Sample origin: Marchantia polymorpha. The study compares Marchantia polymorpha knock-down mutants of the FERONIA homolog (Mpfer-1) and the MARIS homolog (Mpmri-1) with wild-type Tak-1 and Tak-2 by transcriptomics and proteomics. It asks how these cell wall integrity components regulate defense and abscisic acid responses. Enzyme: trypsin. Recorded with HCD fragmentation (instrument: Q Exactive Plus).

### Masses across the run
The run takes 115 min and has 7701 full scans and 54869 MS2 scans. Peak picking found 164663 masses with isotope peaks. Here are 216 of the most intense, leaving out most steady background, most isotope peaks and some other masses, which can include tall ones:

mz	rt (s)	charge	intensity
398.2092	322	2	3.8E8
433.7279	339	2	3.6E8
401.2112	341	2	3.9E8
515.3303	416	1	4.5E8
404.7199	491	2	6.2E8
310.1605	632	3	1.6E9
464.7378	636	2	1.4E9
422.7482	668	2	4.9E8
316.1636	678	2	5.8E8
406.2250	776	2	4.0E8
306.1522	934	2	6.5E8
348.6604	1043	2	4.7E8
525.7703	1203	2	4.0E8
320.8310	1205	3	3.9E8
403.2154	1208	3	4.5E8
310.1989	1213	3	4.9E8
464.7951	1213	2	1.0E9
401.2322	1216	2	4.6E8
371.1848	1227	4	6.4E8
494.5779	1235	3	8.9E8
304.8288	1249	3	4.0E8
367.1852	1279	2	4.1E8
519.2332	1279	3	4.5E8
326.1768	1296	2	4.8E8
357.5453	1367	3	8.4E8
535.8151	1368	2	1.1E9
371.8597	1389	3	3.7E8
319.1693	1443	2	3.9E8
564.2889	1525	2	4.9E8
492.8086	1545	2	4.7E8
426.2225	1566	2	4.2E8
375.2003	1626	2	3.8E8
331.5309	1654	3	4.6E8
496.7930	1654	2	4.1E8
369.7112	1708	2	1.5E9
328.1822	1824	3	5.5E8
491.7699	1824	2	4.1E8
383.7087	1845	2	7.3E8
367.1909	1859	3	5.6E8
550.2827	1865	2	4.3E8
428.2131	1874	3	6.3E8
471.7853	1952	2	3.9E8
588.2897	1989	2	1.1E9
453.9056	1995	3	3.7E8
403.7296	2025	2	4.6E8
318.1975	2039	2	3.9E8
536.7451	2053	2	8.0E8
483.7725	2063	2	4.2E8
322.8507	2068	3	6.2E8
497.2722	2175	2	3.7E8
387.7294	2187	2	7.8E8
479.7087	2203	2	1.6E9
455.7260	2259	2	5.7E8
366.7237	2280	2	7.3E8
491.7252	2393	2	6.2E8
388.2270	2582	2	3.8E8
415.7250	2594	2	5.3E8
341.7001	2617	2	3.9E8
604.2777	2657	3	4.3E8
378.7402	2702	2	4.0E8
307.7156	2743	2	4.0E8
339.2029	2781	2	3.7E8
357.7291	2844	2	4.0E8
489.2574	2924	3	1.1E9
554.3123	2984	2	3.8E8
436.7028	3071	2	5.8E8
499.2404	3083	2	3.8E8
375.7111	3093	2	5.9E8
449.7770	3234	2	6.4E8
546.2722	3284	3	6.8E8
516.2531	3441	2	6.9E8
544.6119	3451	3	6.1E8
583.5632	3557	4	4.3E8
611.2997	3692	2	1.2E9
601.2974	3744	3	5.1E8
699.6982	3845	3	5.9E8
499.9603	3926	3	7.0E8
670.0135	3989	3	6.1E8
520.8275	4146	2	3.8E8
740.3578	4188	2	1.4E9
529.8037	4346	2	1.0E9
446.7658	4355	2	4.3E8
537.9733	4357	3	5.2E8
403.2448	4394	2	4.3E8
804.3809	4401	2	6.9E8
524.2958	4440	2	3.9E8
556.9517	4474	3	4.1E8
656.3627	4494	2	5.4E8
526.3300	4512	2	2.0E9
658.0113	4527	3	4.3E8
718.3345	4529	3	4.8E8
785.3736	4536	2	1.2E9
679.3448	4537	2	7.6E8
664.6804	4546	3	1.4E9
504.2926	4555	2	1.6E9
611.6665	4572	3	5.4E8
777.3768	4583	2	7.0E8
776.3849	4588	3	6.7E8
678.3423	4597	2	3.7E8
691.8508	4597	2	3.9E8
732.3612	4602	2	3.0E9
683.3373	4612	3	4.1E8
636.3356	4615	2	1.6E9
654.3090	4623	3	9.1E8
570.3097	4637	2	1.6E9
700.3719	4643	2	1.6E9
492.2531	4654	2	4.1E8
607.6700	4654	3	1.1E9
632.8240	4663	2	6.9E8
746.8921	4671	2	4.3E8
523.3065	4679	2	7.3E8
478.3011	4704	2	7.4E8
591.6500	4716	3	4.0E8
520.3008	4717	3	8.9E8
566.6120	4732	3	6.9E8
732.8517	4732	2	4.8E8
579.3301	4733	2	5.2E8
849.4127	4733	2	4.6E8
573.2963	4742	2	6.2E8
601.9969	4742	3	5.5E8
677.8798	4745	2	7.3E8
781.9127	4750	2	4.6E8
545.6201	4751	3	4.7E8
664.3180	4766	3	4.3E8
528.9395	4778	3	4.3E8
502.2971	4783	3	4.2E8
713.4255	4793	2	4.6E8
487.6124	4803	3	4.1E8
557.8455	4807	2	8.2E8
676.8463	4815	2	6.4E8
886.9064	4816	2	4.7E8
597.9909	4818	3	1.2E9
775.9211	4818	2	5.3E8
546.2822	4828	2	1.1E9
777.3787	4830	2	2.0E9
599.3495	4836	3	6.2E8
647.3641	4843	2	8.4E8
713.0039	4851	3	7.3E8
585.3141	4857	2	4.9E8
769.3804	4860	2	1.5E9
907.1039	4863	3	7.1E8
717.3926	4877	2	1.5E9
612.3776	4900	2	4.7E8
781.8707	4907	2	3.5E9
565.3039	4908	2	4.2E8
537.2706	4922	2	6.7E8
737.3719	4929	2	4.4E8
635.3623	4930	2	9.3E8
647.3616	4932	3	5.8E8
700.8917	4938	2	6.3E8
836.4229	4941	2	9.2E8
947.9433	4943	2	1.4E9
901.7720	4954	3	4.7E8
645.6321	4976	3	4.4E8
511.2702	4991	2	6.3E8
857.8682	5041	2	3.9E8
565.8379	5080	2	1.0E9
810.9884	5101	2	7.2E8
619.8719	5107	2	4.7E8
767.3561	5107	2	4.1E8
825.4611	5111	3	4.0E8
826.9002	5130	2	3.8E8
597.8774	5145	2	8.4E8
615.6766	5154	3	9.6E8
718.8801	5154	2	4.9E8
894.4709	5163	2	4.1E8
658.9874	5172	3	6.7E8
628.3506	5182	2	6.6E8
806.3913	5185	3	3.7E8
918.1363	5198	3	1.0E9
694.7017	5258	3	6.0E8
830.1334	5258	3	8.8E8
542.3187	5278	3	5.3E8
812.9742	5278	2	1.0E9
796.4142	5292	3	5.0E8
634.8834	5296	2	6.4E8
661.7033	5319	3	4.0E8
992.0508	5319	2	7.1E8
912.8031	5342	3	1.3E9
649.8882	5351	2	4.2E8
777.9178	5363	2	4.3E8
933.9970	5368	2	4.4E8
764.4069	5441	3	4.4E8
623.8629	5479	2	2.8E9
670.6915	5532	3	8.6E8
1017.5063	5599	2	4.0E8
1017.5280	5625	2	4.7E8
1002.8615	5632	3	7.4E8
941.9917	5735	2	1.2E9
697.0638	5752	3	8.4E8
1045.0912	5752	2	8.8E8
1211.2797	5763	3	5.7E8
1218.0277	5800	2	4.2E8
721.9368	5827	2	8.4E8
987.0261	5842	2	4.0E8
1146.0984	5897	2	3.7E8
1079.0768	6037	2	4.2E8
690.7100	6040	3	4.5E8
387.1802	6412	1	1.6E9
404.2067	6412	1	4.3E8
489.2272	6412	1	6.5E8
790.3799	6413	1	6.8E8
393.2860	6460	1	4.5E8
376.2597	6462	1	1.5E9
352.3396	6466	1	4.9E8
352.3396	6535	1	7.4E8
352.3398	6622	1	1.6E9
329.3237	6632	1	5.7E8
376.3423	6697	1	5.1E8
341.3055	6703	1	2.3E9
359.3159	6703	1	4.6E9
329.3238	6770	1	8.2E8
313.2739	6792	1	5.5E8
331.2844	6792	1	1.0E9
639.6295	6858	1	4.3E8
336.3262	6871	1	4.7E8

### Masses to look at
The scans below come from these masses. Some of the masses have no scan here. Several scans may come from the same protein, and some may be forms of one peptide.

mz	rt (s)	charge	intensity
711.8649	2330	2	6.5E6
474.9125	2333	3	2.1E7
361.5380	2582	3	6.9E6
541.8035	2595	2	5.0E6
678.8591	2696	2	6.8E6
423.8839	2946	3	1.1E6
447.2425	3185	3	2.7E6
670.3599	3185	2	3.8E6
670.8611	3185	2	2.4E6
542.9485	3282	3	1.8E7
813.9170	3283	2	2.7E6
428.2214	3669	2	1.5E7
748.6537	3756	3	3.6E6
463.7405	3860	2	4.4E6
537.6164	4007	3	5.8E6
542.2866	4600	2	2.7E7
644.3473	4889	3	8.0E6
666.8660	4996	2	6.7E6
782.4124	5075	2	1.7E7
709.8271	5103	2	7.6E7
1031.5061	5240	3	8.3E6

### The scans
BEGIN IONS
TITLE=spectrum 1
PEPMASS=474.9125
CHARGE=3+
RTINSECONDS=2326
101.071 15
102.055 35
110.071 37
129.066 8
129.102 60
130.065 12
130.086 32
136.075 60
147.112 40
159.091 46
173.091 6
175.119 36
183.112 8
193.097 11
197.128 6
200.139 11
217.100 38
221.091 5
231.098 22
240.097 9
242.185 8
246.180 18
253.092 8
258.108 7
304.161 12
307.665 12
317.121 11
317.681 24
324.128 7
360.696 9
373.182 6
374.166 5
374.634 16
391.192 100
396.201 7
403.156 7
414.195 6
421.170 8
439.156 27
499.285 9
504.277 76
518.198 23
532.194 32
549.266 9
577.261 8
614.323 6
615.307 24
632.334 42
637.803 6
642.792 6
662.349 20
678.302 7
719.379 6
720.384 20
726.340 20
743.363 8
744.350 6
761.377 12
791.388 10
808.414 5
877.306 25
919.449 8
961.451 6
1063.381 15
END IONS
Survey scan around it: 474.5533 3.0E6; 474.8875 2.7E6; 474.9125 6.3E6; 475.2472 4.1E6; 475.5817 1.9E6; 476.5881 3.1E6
Peptide candidates:
- LKEAGYEQLSER | very strong, 99%
Source protein: Aspartyl aminopeptidase (AXG93_1712s1670, A0A176VZ18)
Peak assignments: 391.192: y3, 504.277: y4, 136.075: Y immonium, 632.334: y5, 175.119: y1, 102.055: E immonium, 615.307: y5-NH3, 662.349: b6, 101.071: Q immonium, 304.161: y2, 307.665: y5-H2O 2+, 761.377: y6, 791.388: b7, 240.097: internal EAG-H2O, 499.285: b5, 743.363: y6-H2O, 919.449: b8, 421.170: internal YEQ, 242.185: b2, 258.108: internal EAG, 396.201: b7 2+, 614.323: y5-H2O, 744.350: y6-NH3, 373.182: y3-H2O, 374.166: y3-NH3

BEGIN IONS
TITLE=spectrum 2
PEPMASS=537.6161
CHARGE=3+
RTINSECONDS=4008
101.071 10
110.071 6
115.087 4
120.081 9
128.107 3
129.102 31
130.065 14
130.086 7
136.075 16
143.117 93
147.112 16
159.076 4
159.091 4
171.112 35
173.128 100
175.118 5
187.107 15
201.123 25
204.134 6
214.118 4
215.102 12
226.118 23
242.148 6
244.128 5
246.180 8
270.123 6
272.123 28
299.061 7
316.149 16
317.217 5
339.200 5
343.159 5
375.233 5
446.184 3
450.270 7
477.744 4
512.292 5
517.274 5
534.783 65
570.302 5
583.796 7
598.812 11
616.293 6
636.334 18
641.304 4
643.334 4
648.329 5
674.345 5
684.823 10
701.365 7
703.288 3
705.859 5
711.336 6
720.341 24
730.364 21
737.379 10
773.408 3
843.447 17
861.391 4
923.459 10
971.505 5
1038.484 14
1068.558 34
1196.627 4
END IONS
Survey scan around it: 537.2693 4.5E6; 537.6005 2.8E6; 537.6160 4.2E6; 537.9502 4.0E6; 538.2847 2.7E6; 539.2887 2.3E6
Peptide candidates:
- TVDVGAPQLSMHSIR | very strong, 99%
Source protein: Aspartyl aminopeptidase (AXG93_1712s1670, A0A176VZ18)
Peak assignments: 173.128: a2, 534.783: y9 2+, 1068.558: y9, 272.123: internal DVG, 201.123: b2, 226.118: internal GAP, 730.364: y6, 843.447: y7, 316.149: b3, 598.812: y11 2+, 101.071: Q immonium, 110.071: H immonium, 512.292: y4, 375.233: y3, 343.159: internal DVGA, 175.118: y1, 971.505: y8, 705.859: y13 2+, 339.200: internal PQL, 570.302: y10 2+, 477.744: y8-NH3 2+, 643.334: y5
Apparently also in the isolation window: GLASDKDWTGEGFVK, 3+, precursor 537.27. Ions: 147.112: y1, 171.112: b2, 242.148: b3, 246.180: y2, 450.270: y4, 636.334: y6, 737.379: y7, 923.459: y8, 1038.484: y9

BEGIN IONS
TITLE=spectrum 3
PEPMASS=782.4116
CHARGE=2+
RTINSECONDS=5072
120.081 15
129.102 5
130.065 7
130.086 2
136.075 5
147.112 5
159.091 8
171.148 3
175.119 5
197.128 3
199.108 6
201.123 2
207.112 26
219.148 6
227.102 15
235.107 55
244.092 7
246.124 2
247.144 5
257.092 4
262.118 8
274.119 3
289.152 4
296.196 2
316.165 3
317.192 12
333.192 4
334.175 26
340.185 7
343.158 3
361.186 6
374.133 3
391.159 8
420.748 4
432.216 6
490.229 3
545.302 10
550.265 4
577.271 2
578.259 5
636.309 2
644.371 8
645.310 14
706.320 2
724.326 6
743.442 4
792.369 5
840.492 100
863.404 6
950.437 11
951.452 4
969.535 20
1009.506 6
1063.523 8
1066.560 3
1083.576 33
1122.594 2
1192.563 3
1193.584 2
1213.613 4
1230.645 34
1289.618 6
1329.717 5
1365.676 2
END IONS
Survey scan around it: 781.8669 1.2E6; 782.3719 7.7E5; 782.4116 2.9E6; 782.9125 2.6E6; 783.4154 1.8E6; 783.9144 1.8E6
Peptide candidates:
- SFVFNEPVVIDAAR | very strong, 99%
Source protein: MHD domain-containing protein (AXG93_1962s1760, A0A176WE10)
Peak assignments: 840.492: y8, 235.107: b2, 1230.645: y11, 1083.576: y10, 207.112: a2, 334.175: b3, 969.535: y9, 227.102: internal EP, 120.081: F immonium, 317.192: y3, 545.302: y5, 262.118: internal FN, 391.159: internal FNE, 644.371: y6, 244.092: internal NE, 432.216: y4, 219.148: internal FV-CO, 199.108: internal EP-CO, 361.186: internal VFN, 724.326: b6, 1329.717: y12, 175.119: y1, 578.259: b5-NH3, 247.144: internal FV, 420.748: y8 2+, 1213.613: y11-NH3, 743.442: y7, 316.165: b3-H2O, 197.128: internal PV, 490.229: internal VFNE, 296.196: internal PVV, 706.320: b6-H2O, 577.271: b5-H2O

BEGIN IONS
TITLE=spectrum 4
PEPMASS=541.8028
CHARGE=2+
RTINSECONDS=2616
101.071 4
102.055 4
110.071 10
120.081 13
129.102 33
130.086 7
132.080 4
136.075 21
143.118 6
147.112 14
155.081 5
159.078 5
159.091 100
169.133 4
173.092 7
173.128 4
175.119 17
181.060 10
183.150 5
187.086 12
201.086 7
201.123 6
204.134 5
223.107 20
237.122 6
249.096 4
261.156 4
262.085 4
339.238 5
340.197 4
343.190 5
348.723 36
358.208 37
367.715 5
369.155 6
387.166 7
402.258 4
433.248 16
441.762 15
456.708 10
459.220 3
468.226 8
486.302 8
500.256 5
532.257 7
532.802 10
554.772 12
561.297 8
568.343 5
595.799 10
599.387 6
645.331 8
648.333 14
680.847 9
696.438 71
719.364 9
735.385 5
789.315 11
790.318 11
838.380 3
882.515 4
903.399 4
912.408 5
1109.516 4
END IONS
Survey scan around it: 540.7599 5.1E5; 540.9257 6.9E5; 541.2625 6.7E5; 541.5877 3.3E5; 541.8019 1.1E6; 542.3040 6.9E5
Peptide candidates:
- EAWPLKPGGK | very strong, 99%
Source protein: Aspartyl aminopeptidase (AXG93_1712s1670, A0A176VZ18)
Peak assignments: 159.091: W immonium, 696.438: y7, 358.208: y4, 348.723: y7 2+, 129.102: y1-H2O, 433.248: y8-NH3 2+, 441.762: y8 2+, 147.112: y1, 486.302: y5, 201.086: b2, 173.092: a2, 130.086: y1-NH3, 387.166: b3, 369.155: b3-H2O, 599.387: y6, 204.134: y2, 339.238: internal PLK, 155.081: internal PG, 882.515: y8, 102.055: a1, 261.156: y3, 340.197: y4-H2O

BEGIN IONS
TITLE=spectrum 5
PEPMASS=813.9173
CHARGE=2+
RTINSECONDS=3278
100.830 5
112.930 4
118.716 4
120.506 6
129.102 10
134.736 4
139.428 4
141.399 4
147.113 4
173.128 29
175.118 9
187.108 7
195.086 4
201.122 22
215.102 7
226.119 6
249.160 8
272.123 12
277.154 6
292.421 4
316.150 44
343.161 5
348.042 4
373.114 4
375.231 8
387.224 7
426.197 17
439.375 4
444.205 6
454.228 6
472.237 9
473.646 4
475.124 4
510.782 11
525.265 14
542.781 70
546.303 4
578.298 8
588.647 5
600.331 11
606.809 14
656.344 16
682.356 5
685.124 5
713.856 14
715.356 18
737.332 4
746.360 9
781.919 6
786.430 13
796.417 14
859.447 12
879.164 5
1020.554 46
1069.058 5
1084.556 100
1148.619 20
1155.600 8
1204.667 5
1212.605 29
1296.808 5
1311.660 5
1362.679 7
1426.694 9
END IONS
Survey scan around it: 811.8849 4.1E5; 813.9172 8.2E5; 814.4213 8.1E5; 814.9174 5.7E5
Relative to scan 2, the neutral mass is about 15.99 Da heavier. The peaks in common include that scan's b2, b3, y1 and y3. Moved by the same mass, divided by the ion's charge: scan 2's y6 to 746.360, y7 to 859.447, y9 to 1084.556, y9 2+ to 542.781, y10 2+ to 578.298.
Peptide candidates:
- TVDVGAPQLSM[Oxidation]HSIR | very strong, 99%
Source protein: Aspartyl aminopeptidase (AXG93_1712s1670, A0A176VZ18)
Peak assignments: 1084.556: y9, 542.781: y9 2+, 1020.554: y9-CH4SO, 316.150: b3, 173.128: a2, 1212.605: y11, 201.122: b2, 1148.619: y11-CH4SO, 656.344: y12 2+, 525.265: b6-H2O, 713.856: y13 2+, 606.809: y11 2+, 859.447: y7, 272.123: internal DVG, 510.782: y9-CH4SO 2+, 472.237: b5, 746.360: y6, 1426.694: y13, 175.118: y1, 1155.600: y10, 375.231: y3, 578.298: y10 2+, 187.108: internal VD-CO, 215.102: internal VD, 226.119: internal PQ, 781.919: precursor-CH4SO 2+, 454.228: b5-H2O, 682.356: y6-CH4SO, 1311.660: y12, 343.161: internal DVGA, 546.303: y10-CH4SO 2+

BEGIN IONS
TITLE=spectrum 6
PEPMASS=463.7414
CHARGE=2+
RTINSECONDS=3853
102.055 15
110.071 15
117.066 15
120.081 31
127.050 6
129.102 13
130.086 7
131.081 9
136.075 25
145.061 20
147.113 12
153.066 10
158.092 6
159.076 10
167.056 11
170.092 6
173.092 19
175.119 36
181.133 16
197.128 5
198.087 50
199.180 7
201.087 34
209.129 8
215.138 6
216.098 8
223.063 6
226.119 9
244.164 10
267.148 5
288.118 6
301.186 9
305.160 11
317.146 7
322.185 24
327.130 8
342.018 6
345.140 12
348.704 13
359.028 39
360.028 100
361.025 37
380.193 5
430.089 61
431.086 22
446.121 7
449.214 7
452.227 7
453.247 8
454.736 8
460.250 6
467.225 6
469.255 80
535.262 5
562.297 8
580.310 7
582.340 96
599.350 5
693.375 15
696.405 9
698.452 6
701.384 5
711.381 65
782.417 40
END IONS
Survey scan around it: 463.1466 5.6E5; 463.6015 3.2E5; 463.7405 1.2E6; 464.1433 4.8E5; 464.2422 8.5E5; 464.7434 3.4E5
Peptide candidates:
- GSAEIFFR | very strong, 99%
Source protein: MHD domain-containing protein (AXG93_1962s1760, A0A176WE10)
Peak assignments: 582.340: y4, 469.255: y3, 711.381: y5, 198.087: b3-H2O, 782.417: y6, 175.119: y1, 201.087: internal AE, 120.081: F immonium, 322.185: y2, 145.061: b2, 173.092: internal AE-CO, 117.066: a2, 102.055: E immonium, 693.375: y5-H2O, 345.140: b4, 305.160: y2-NH3, 159.076: internal SA, 131.081: internal SA-CO, 454.736: precursor-H2O 2+, 216.098: b3, 327.130: b4-H2O, 317.146: a4, 452.227: y3-NH3, 127.050: b2-H2O, 288.118: internal SAE, 158.092: y1-NH3

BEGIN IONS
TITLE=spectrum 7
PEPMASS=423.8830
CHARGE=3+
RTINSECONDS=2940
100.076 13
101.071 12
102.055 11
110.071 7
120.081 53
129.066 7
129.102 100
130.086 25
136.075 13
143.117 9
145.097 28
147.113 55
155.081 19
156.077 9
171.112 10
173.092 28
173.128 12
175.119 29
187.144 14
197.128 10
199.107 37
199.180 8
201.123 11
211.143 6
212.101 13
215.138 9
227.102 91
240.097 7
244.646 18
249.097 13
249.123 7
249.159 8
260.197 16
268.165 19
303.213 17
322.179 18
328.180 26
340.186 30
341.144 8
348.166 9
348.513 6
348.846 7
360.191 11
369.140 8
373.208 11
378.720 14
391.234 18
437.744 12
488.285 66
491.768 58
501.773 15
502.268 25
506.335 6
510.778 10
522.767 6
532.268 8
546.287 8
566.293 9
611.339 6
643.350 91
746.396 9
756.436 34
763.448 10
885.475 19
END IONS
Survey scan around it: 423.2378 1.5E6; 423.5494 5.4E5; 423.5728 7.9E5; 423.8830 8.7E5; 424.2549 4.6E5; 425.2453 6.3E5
Peptide candidates:
- M[Oxidation]TQEFKPPFK selected as M+1 | very strong, 99%
Source protein: MHD domain-containing protein (AXG93_1962s1760, A0A176WE10)
Peak assignments: 129.102: y1-H2O, 488.285: y4, 147.113: y1, 120.081: F immonium, 502.268: y8-NH3 2+, 130.086: y1-NH3, 244.646: y4 2+, 391.234: y3, 501.773: y8-H2O 2+, 101.071: Q immonium, 437.744: y7-H2O 2+, 102.055: E immonium, 763.448: y6, 510.778: y8 2+

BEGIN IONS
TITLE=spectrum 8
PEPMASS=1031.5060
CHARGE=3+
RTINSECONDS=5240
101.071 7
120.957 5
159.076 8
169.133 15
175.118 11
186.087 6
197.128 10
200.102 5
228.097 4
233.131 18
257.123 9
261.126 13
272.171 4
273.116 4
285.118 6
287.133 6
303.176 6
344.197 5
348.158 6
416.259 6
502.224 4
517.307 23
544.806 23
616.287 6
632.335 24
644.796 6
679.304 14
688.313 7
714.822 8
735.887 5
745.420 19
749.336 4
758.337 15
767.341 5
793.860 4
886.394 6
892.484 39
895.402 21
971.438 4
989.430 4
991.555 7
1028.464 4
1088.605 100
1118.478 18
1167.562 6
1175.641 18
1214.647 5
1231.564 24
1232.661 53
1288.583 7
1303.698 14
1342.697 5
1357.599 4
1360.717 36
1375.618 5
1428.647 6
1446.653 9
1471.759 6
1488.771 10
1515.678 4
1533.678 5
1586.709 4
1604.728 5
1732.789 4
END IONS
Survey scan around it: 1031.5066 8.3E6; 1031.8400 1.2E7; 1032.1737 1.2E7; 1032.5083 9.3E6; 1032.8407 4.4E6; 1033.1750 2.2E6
Peptide candidates:
- M[Oxidation]ISLFDHEEIGSASAQGAGSPVFIDTLQR | very strong, 99%
Source protein: Aspartyl aminopeptidase (AXG93_1712s1670, A0A176VZ18)
Peak assignments: 1088.605: y9, 1232.661: y11, 892.484: y7, 1360.717: y13, 632.335: y5, 1231.564: b10, 544.806: y9 2+, 517.307: y4, 895.402: b17 2+, 745.420: y6, 233.131: a2, 1118.478: b9, 1175.641: y10, 758.337: b14-H2O 2+, 679.304: b12-H2O 2+, 1303.698: y12, 261.126: b2, 175.118: y1, 1488.771: y14, 197.128: b2-CH4SO, 257.123: internal AQG, 1446.653: b13, 714.822: b13-H2O 2+, 159.076: internal SA, 101.071: Q immonium, 688.313: b12 2+, 1288.583: b11, 991.555: y8, 1471.759: y14-NH3, 348.158: b3, 303.176: y2, 886.394: b17-H2O 2+, 287.133: internal SAQ, 186.087: internal QG, 616.287: b10 2+, 416.259: y3, 644.796: b11 2+, 1167.562: b10-CH4SO, 1428.647: b13-H2O, 1604.728: b15, 1375.618: b12, 767.341: b14 2+, 735.887: y14-H2O 2+, 200.102: internal AQ, 1342.697: y13-H2O, 344.197: internal PVF, 1214.647: y11-H2O, 1533.678: b14, 793.860: b15-H2O 2+, 1732.789: b16, 989.430: b8, 1515.678: b14-H2O, 273.116: internal GAGS, 1586.709: b15-H2O, 1357.599: b12-H2O

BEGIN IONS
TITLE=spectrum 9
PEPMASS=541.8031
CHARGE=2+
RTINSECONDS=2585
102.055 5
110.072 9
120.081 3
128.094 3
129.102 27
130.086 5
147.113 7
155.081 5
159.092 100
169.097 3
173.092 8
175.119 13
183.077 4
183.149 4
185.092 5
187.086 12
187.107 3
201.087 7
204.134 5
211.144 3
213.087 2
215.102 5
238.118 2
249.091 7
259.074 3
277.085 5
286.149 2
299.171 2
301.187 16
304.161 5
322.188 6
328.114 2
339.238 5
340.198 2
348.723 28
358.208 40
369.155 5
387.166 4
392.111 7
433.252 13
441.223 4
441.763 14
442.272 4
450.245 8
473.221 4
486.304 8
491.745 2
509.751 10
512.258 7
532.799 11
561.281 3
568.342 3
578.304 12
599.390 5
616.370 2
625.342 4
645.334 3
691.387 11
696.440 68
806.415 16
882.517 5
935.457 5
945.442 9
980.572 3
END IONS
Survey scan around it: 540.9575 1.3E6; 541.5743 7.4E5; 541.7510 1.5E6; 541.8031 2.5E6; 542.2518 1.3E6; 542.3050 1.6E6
Same precursor as scan 4. Shared peaks include that scan's y2, y4, y5, y6, y7, y7 2+, y8 and y8 2+.
Peptide candidates:
- EAWPLKPGGK | very strong, 99%
Source protein: Aspartyl aminopeptidase (AXG93_1712s1670, A0A176VZ18)
Peak assignments: 159.092: W immonium, 696.440: y7, 358.208: y4, 348.723: y7 2+, 129.102: y1-H2O, 441.763: y8 2+, 433.252: y8-NH3 2+, 532.799: precursor-H2O 2+, 486.304: y5, 173.092: a2, 147.113: y1, 201.087: b2, 599.390: y6, 339.238: internal PLK, 130.086: y1-NH3, 204.134: y2, 102.055: a1, 882.517: y8, 155.081: internal PG, 369.155: b3-H2O, 387.166: b3, 183.077: b2-H2O, 183.149: internal PL-CO, 211.144: internal PL, 187.107: y2-NH3, 340.198: y4-H2O

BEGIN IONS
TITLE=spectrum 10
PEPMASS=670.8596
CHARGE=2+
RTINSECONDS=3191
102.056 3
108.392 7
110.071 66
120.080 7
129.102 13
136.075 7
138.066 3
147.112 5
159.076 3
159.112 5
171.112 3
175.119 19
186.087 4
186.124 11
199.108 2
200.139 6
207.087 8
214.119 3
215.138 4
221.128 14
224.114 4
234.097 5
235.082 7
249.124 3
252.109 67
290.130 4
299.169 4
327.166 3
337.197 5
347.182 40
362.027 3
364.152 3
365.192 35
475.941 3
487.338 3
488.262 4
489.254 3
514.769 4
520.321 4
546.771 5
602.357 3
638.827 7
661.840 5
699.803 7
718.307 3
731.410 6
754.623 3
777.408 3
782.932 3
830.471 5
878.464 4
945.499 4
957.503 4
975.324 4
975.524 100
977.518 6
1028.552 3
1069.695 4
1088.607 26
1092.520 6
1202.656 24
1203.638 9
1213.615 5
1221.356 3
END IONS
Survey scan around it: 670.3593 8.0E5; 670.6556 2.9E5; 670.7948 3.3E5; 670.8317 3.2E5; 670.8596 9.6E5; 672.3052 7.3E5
Peptide candidates:
- HNIPTQEFVVR selected as M+1 | very strong, 99%
Source protein: Aspartyl aminopeptidase (AXG93_1712s1670, A0A176VZ18)
Peak assignments: 975.524: y8, 252.109: b2, 110.071: H immonium, 347.182: b3-H2O, 365.192: b3, 1088.607: y9, 1202.656: y10, 175.119: y1, 120.080: F immonium, 235.082: b2-NH3, 337.197: a3, 234.097: b2-H2O, 661.840: precursor-NH3 2+, 488.262: y8 2+, 878.464: y7, 224.114: a2, 520.321: y4, 102.056: E immonium, 327.166: internal PTQ, 171.112: internal PT-CO, 199.108: internal PT

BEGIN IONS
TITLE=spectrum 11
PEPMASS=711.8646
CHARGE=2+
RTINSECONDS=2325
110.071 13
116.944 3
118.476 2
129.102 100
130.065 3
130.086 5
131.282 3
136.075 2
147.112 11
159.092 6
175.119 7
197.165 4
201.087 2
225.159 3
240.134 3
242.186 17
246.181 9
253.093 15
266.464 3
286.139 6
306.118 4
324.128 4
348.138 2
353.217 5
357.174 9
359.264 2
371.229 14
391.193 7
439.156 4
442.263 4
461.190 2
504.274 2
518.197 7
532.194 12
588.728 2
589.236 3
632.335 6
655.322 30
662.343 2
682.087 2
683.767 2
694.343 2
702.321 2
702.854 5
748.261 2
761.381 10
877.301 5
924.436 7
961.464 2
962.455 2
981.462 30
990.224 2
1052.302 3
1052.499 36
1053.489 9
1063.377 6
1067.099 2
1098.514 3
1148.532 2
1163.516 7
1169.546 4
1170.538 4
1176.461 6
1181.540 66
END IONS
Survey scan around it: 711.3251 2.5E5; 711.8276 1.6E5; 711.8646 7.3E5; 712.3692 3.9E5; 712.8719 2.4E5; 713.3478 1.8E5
Same neutral mass as scan 1, at another charge and at about the same time. Shared peaks include scan 1's b2, y1, y3, y4, y5 and y6.
Peptide candidates:
- LKEAGYEQLSER | very strong, 99%
Source protein: Aspartyl aminopeptidase (AXG93_1712s1670, A0A176VZ18)
Peak assignments: 1181.540: y10, 1052.499: y9, 981.462: y8, 655.322: y11 2+, 242.186: b2, 371.229: b3, 761.381: y6, 924.436: y7, 175.119: y1, 391.193: y3, 632.335: y5, 702.854: precursor-H2O 2+, 353.217: b3-H2O, 442.263: b4, 225.159: b2-NH3, 136.075: Y immonium, 201.087: internal EA, 504.274: y4
Apparently also in the isolation window: HDAHGDDEWIVK, 2+, precursor 711.33. Ions: 147.112: y1, 246.181: y2, 253.093: b2, 324.128: b3, 359.264: y3, 461.190: b4, 748.261: b7, 877.301: b8, 961.464: y8, 1098.514: y9, 1176.461: b10

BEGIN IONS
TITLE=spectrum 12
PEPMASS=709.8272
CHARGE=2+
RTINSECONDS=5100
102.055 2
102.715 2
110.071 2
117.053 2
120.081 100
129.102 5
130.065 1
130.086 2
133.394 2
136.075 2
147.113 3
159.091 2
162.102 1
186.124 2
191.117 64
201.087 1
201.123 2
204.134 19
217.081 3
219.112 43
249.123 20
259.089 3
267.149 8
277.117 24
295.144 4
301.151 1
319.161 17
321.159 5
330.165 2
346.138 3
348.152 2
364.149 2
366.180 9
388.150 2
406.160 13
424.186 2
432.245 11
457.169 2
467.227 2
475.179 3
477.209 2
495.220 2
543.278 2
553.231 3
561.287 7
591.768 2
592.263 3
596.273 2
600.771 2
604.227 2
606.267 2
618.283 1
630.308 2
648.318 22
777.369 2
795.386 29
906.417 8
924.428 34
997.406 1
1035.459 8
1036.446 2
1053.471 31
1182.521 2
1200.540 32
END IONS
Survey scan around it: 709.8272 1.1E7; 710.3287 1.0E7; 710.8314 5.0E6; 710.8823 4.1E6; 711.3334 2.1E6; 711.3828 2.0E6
Peptide candidates:
- AFFEEFSELDGK | very strong, 99%
Source protein: Aspartyl aminopeptidase (AXG93_1712s1670, A0A176VZ18)
Peak assignments: 120.081: F immonium, 191.117: a2, 219.112: b2, 924.428: y8, 1200.540: y10, 1053.471: y9, 795.386: y7, 277.117: internal FE, 648.318: y6, 249.123: internal FE-CO, 204.134: y2, 319.161: y3, 406.160: internal FEE, 432.245: y4, 366.180: b3, 267.149: internal FF-CO, 1035.459: y9-H2O, 906.417: y8-H2O, 561.287: y5, 129.102: y1-H2O, 295.144: internal FF, 147.113: y1, 592.263: y10-NH3 2+, 217.081: internal SE, 553.231: internal FFEE, 346.138: internal EFS-H2O, 1036.446: y9-NH3, 102.055: E immonium, 495.220: b4, 364.149: internal EFS, 186.124: y2-H2O, 424.186: internal FFE, 1182.521: y10-H2O, 600.771: y10 2+, 543.278: y5-H2O, 467.227: a4, 388.150: internal FEE-H2O, 477.209: b4-H2O, 591.768: y10-H2O 2+, 777.369: y7-H2O, 630.308: y6-H2O, 330.165: internal SEL, 130.086: y1-NH3, 301.151: y3-H2O

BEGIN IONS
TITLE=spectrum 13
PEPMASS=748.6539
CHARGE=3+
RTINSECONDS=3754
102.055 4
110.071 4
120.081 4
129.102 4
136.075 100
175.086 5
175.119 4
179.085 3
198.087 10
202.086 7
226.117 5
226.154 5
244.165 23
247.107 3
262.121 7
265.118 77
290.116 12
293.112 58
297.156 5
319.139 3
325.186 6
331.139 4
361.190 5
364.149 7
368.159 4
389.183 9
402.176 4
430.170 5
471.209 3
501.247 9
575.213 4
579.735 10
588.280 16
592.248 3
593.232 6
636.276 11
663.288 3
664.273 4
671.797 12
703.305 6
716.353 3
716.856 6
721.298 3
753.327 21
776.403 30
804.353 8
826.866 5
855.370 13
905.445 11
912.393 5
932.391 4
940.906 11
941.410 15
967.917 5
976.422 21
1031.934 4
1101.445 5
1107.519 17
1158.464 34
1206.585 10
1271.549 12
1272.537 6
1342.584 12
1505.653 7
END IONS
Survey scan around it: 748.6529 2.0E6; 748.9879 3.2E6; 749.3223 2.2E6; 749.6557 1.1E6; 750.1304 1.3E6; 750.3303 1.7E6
Peptide candidates:
- YEAGNGFYAIGC[Carbamidomethyl]HTDSPC[Carbamidomethyl]PK | very strong, 99%
Source protein: Aspartyl aminopeptidase (AXG93_1712s1670, A0A176VZ18)
Peak assignments: 136.075: Y immonium, 265.118: a2, 293.112: b2, 1158.464: y10, 244.165: y2, 753.327: y13 2+, 976.422: y18 2+, 588.280: y5, 941.410: y8, 855.370: y15 2+, 1271.549: y11, 1342.584: y12, 671.797: y12 2+, 636.276: y11 2+, 940.906: y17 2+, 579.735: y10 2+, 501.247: y4, 804.353: y7, 364.149: b3, 1505.653: y13, 703.305: y6, 826.866: y14 2+, 226.154: y2-H2O, 1101.445: y9, 967.917: y18-NH3 2+, 912.393: y16 2+, 932.391: y17-NH3 2+, 368.159: internal GFY, 129.102: y1-H2O, 110.071: H immonium, 120.081: F immonium, 1031.934: y19-H2O 2+, 102.055: E immonium, 575.213: b6-NH3, 319.139: internal NGF, 471.209: y8 2+, 721.298: b7-H2O, 663.288: y12-NH3 2+

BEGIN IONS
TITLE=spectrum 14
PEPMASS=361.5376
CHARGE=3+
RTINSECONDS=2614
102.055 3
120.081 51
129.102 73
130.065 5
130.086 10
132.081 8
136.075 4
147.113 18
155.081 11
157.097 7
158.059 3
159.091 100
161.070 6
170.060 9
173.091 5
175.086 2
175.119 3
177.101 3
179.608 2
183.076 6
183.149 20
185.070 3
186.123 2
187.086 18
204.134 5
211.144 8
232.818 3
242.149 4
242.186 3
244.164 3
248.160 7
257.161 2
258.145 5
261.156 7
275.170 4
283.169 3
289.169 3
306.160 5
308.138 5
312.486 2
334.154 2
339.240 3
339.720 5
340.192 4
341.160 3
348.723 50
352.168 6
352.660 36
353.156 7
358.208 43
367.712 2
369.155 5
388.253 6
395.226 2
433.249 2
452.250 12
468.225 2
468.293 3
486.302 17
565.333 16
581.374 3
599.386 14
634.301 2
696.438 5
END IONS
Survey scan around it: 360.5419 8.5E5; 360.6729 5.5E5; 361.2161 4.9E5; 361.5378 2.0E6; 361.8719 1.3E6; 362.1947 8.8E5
Same neutral mass as scan 4, in a different charge state and at about the same time. Shared peaks include that scan's y1, y2, y3, y4, y5, y6, y7 and y7 2+.
Peptide candidates:
- EAWPLKPGGK | very strong, 99%
Source protein: Aspartyl aminopeptidase (AXG93_1712s1670, A0A176VZ18)
Peak assignments: 159.091: W immonium, 129.102: y1-H2O, 348.723: y7 2+, 358.208: y4, 183.149: internal PL-CO, 147.113: y1, 486.302: y5, 599.386: y6, 155.081: internal PG, 130.086: y1-NH3, 211.144: internal PL, 261.156: y3, 183.076: b2-H2O, 204.134: y2, 369.155: b3-H2O, 696.438: y7, 173.091: a2, 102.055: a1, 242.186: internal LK, 232.818: y7 3+, 339.240: internal PLK, 433.249: y8-NH3 2+, 186.123: y2-H2O, 179.608: y4 2+

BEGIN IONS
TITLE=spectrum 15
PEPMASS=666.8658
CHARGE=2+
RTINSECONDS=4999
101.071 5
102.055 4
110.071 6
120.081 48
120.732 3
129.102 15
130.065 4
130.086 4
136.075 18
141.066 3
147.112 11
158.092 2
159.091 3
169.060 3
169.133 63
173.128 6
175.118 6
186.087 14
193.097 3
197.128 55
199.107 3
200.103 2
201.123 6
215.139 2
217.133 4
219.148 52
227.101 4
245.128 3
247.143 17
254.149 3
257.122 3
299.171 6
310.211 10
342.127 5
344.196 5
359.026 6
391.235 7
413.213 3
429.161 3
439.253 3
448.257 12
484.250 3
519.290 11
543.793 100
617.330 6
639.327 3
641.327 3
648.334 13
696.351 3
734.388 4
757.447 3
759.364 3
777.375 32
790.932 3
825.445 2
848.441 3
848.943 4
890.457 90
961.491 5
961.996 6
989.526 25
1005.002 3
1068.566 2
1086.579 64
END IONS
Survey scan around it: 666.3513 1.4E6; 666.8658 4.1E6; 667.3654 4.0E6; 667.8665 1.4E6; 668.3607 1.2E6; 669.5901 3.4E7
Peptide candidates:
- VFPVIEEAGPFK | very strong, 99%
Source protein: MHD domain-containing protein (AXG93_1962s1760, A0A176WE10)
Peak assignments: 543.793: y10 2+, 890.457: y8, 1086.579: y10, 169.133: internal PV-CO, 197.128: internal PV, 219.148: a2, 120.081: F immonium, 777.375: y7, 989.526: y9, 247.143: b2, 129.102: y1-H2O, 648.334: y6, 448.257: y4, 147.112: y1, 519.290: y5, 310.211: internal PVI, 391.235: y3, 617.330: y11 2+, 344.196: b3, 130.086: y1-NH3, 217.133: internal FP-CO, 102.055: E immonium, 439.253: internal PVIE, 245.128: internal FP, 759.364: y7-H2O, 1068.566: y10-H2O

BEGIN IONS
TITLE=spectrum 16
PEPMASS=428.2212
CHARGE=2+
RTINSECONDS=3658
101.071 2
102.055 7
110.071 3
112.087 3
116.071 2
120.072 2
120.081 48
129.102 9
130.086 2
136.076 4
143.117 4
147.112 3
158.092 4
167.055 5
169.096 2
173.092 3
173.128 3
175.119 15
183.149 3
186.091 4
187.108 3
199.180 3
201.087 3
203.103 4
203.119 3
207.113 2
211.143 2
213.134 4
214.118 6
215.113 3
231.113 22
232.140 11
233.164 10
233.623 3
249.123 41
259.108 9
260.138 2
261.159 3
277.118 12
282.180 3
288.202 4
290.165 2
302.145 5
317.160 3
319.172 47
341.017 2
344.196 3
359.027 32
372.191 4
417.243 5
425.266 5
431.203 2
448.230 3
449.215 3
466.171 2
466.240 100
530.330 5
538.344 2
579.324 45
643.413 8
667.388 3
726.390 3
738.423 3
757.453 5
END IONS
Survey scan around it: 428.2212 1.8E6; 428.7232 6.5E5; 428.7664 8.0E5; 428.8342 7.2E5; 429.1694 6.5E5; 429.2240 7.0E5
Peptide candidates:
- EFIFSGR | very strong, 99%
Source protein: Aspartyl aminopeptidase (AXG93_1712s1670, A0A176VZ18)
Peak assignments: 466.240: y4, 120.081: F immonium, 319.172: y3, 579.324: y5, 249.123: a2, 175.119: y1, 277.118: b2, 232.140: y2, 233.164: internal FI-CO, 259.108: b2-H2O, 102.055: a1, 302.145: y3-NH3, 158.092: y1-NH3, 372.191: b3-H2O, 448.230: y4-H2O, 261.159: internal FI, 726.390: y6, 233.623: y4 2+, 215.113: y2-NH3, 449.215: y4-NH3, 112.087: R-NH3 immonium, 290.165: y5 2+

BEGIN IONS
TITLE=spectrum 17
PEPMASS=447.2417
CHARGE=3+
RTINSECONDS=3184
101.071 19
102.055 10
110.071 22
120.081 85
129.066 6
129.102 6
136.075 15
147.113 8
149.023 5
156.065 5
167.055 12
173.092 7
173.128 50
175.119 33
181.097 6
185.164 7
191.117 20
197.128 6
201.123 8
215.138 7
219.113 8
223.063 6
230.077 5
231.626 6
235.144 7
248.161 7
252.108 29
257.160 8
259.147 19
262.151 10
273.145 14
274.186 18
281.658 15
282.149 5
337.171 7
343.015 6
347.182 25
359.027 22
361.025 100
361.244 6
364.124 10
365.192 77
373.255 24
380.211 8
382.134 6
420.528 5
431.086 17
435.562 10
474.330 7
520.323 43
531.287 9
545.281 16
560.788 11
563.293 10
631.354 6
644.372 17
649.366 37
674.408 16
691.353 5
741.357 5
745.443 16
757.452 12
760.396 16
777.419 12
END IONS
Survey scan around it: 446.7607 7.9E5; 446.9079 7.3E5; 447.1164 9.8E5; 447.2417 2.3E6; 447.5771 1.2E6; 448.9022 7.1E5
Peptide candidates:
- HNIPTQEFVVR | very strong, 99%
Source protein: Aspartyl aminopeptidase (AXG93_1712s1670, A0A176VZ18)
Peak assignments: 120.081: F immonium, 365.192: b3, 520.323: y4, 649.366: y5, 175.119: y1, 252.108: b2, 347.182: b3-H2O, 373.255: y3, 110.071: H immonium, 101.071: Q immonium, 274.186: y2, 545.281: b5-H2O, 760.396: y6-NH3, 273.145: b5-H2O 2+, 777.419: y6, 102.055: E immonium, 563.293: b5, 257.160: y2-NH3, 380.211: y6-H2O 2+, 337.171: b6-H2O 2+, 631.354: y5-H2O, 231.626: b4 2+, 282.149: b5 2+, 691.353: b6

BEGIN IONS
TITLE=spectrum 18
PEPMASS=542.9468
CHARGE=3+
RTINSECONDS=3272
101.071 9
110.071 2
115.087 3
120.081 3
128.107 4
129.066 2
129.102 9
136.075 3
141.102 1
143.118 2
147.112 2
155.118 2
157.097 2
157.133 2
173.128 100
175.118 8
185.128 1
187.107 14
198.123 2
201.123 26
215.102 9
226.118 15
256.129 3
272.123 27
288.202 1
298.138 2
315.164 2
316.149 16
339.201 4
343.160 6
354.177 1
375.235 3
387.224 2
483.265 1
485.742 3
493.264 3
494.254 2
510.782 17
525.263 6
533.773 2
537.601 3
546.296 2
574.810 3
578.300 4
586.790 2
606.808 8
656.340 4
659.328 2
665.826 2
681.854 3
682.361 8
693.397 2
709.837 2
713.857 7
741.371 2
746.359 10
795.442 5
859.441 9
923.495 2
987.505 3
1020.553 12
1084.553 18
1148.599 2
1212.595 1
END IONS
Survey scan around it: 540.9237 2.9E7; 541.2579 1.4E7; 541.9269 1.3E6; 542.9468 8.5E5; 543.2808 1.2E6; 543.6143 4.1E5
The same neutral mass as scan 5, at another charge and at about the same time. The peaks in common include that scan's y3, y6, y7, y9, y10 2+, y11 2+, y12 2+ and y13 2+.
Peptide candidates:
- TVDVGAPQLSM[Oxidation]HSIR | very strong, 99%
Source protein: Aspartyl aminopeptidase (AXG93_1712s1670, A0A176VZ18)
Peak assignments: 173.128: a2, 272.123: internal DVG, 201.123: b2, 1084.553: y9, 316.149: b3, 226.118: internal PQ, 187.107: internal VD-CO, 1020.553: y9-CH4SO, 746.359: y6, 215.102: internal VD, 859.441: y7, 101.071: Q immonium, 129.102: internal VG-CO, 606.808: y11 2+, 175.118: y1, 682.361: y6-CH4SO, 713.857: y13 2+, 343.160: internal DVGA, 525.263: b6-H2O, 795.442: y7-CH4SO, 656.340: y12 2+, 578.300: y10 2+, 339.201: internal PQL, 987.505: y8, 375.235: y3, 681.854: y13-CH4SO 2+, 574.810: y11-CH4SO 2+, 485.742: y8-NH3 2+, 659.328: y5, 198.123: internal PQ-CO, 533.773: y9-H2O 2+, 494.254: y8 2+, 110.071: H immonium, 129.066: internal GA, 298.138: b3-H2O, 546.296: y10-CH4SO 2+, 157.097: internal VG, 288.202: y2, 354.177: internal GAPQ

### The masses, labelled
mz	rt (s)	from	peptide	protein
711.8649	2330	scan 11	LKEAGYEQLSER	Aspartyl aminopeptidase (A0A176VZ18)
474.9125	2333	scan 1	LKEAGYEQLSER	Aspartyl aminopeptidase (A0A176VZ18)
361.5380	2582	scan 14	EAWPLKPGGK	Aspartyl aminopeptidase (A0A176VZ18)
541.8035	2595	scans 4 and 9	EAWPLKPGGK	Aspartyl aminopeptidase (A0A176VZ18)
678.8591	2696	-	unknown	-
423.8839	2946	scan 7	M[Oxidation]TQEFKPPFK selected as M+1	MHD domain-containing protein (A0A176WE10)
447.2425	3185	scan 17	HNIPTQEFVVR	Aspartyl aminopeptidase (A0A176VZ18)
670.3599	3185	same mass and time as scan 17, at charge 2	HNIPTQEFVVR	Aspartyl aminopeptidase (A0A176VZ18)
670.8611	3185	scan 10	HNIPTQEFVVR selected as M+1	Aspartyl aminopeptidase (A0A176VZ18)
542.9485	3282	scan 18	TVDVGAPQLSM[Oxidation]HSIR	Aspartyl aminopeptidase (A0A176VZ18)
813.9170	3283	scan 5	TVDVGAPQLSM[Oxidation]HSIR	Aspartyl aminopeptidase (A0A176VZ18)
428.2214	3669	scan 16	EFIFSGR	Aspartyl aminopeptidase (A0A176VZ18)
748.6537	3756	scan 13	YEAGNGFYAIGC[Carbamidomethyl]HTDSPC[Carbamidomethyl]PK	Aspartyl aminopeptidase (A0A176VZ18)
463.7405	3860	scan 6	GSAEIFFR	MHD domain-containing protein (A0A176WE10)
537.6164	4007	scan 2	TVDVGAPQLSMHSIR	Aspartyl aminopeptidase (A0A176VZ18)
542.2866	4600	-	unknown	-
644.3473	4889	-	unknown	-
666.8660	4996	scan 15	VFPVIEEAGPFK	MHD domain-containing protein (A0A176WE10)
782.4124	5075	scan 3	SFVFNEPVVIDAAR	MHD domain-containing protein (A0A176WE10)
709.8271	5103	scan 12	AFFEEFSELDGK	Aspartyl aminopeptidase (A0A176VZ18)
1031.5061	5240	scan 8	M[Oxidation]ISLFDHEEIGSASAQGAGSPVFIDTLQR	Aspartyl aminopeptidase (A0A176VZ18)

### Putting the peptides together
- Scans 1, 2, 4, 5, 8, 9, 10, 11, 12, 13, 14, 16, 17 and 18: 8 peptides of Aspartyl aminopeptidase (AXG93_1712s1670, A0A176VZ18). These scans cover residues 171-192, 211-230, 396-402, 433-461, 540-550, 571-585 and 602-613 of its 618 residues.
- Scans 3, 6, 7 and 15: 4 peptides of MHD domain-containing protein (AXG93_1962s1760, A0A176WE10). These scans cover residues 27-34, 134-147 and 289-310 of its 507 residues.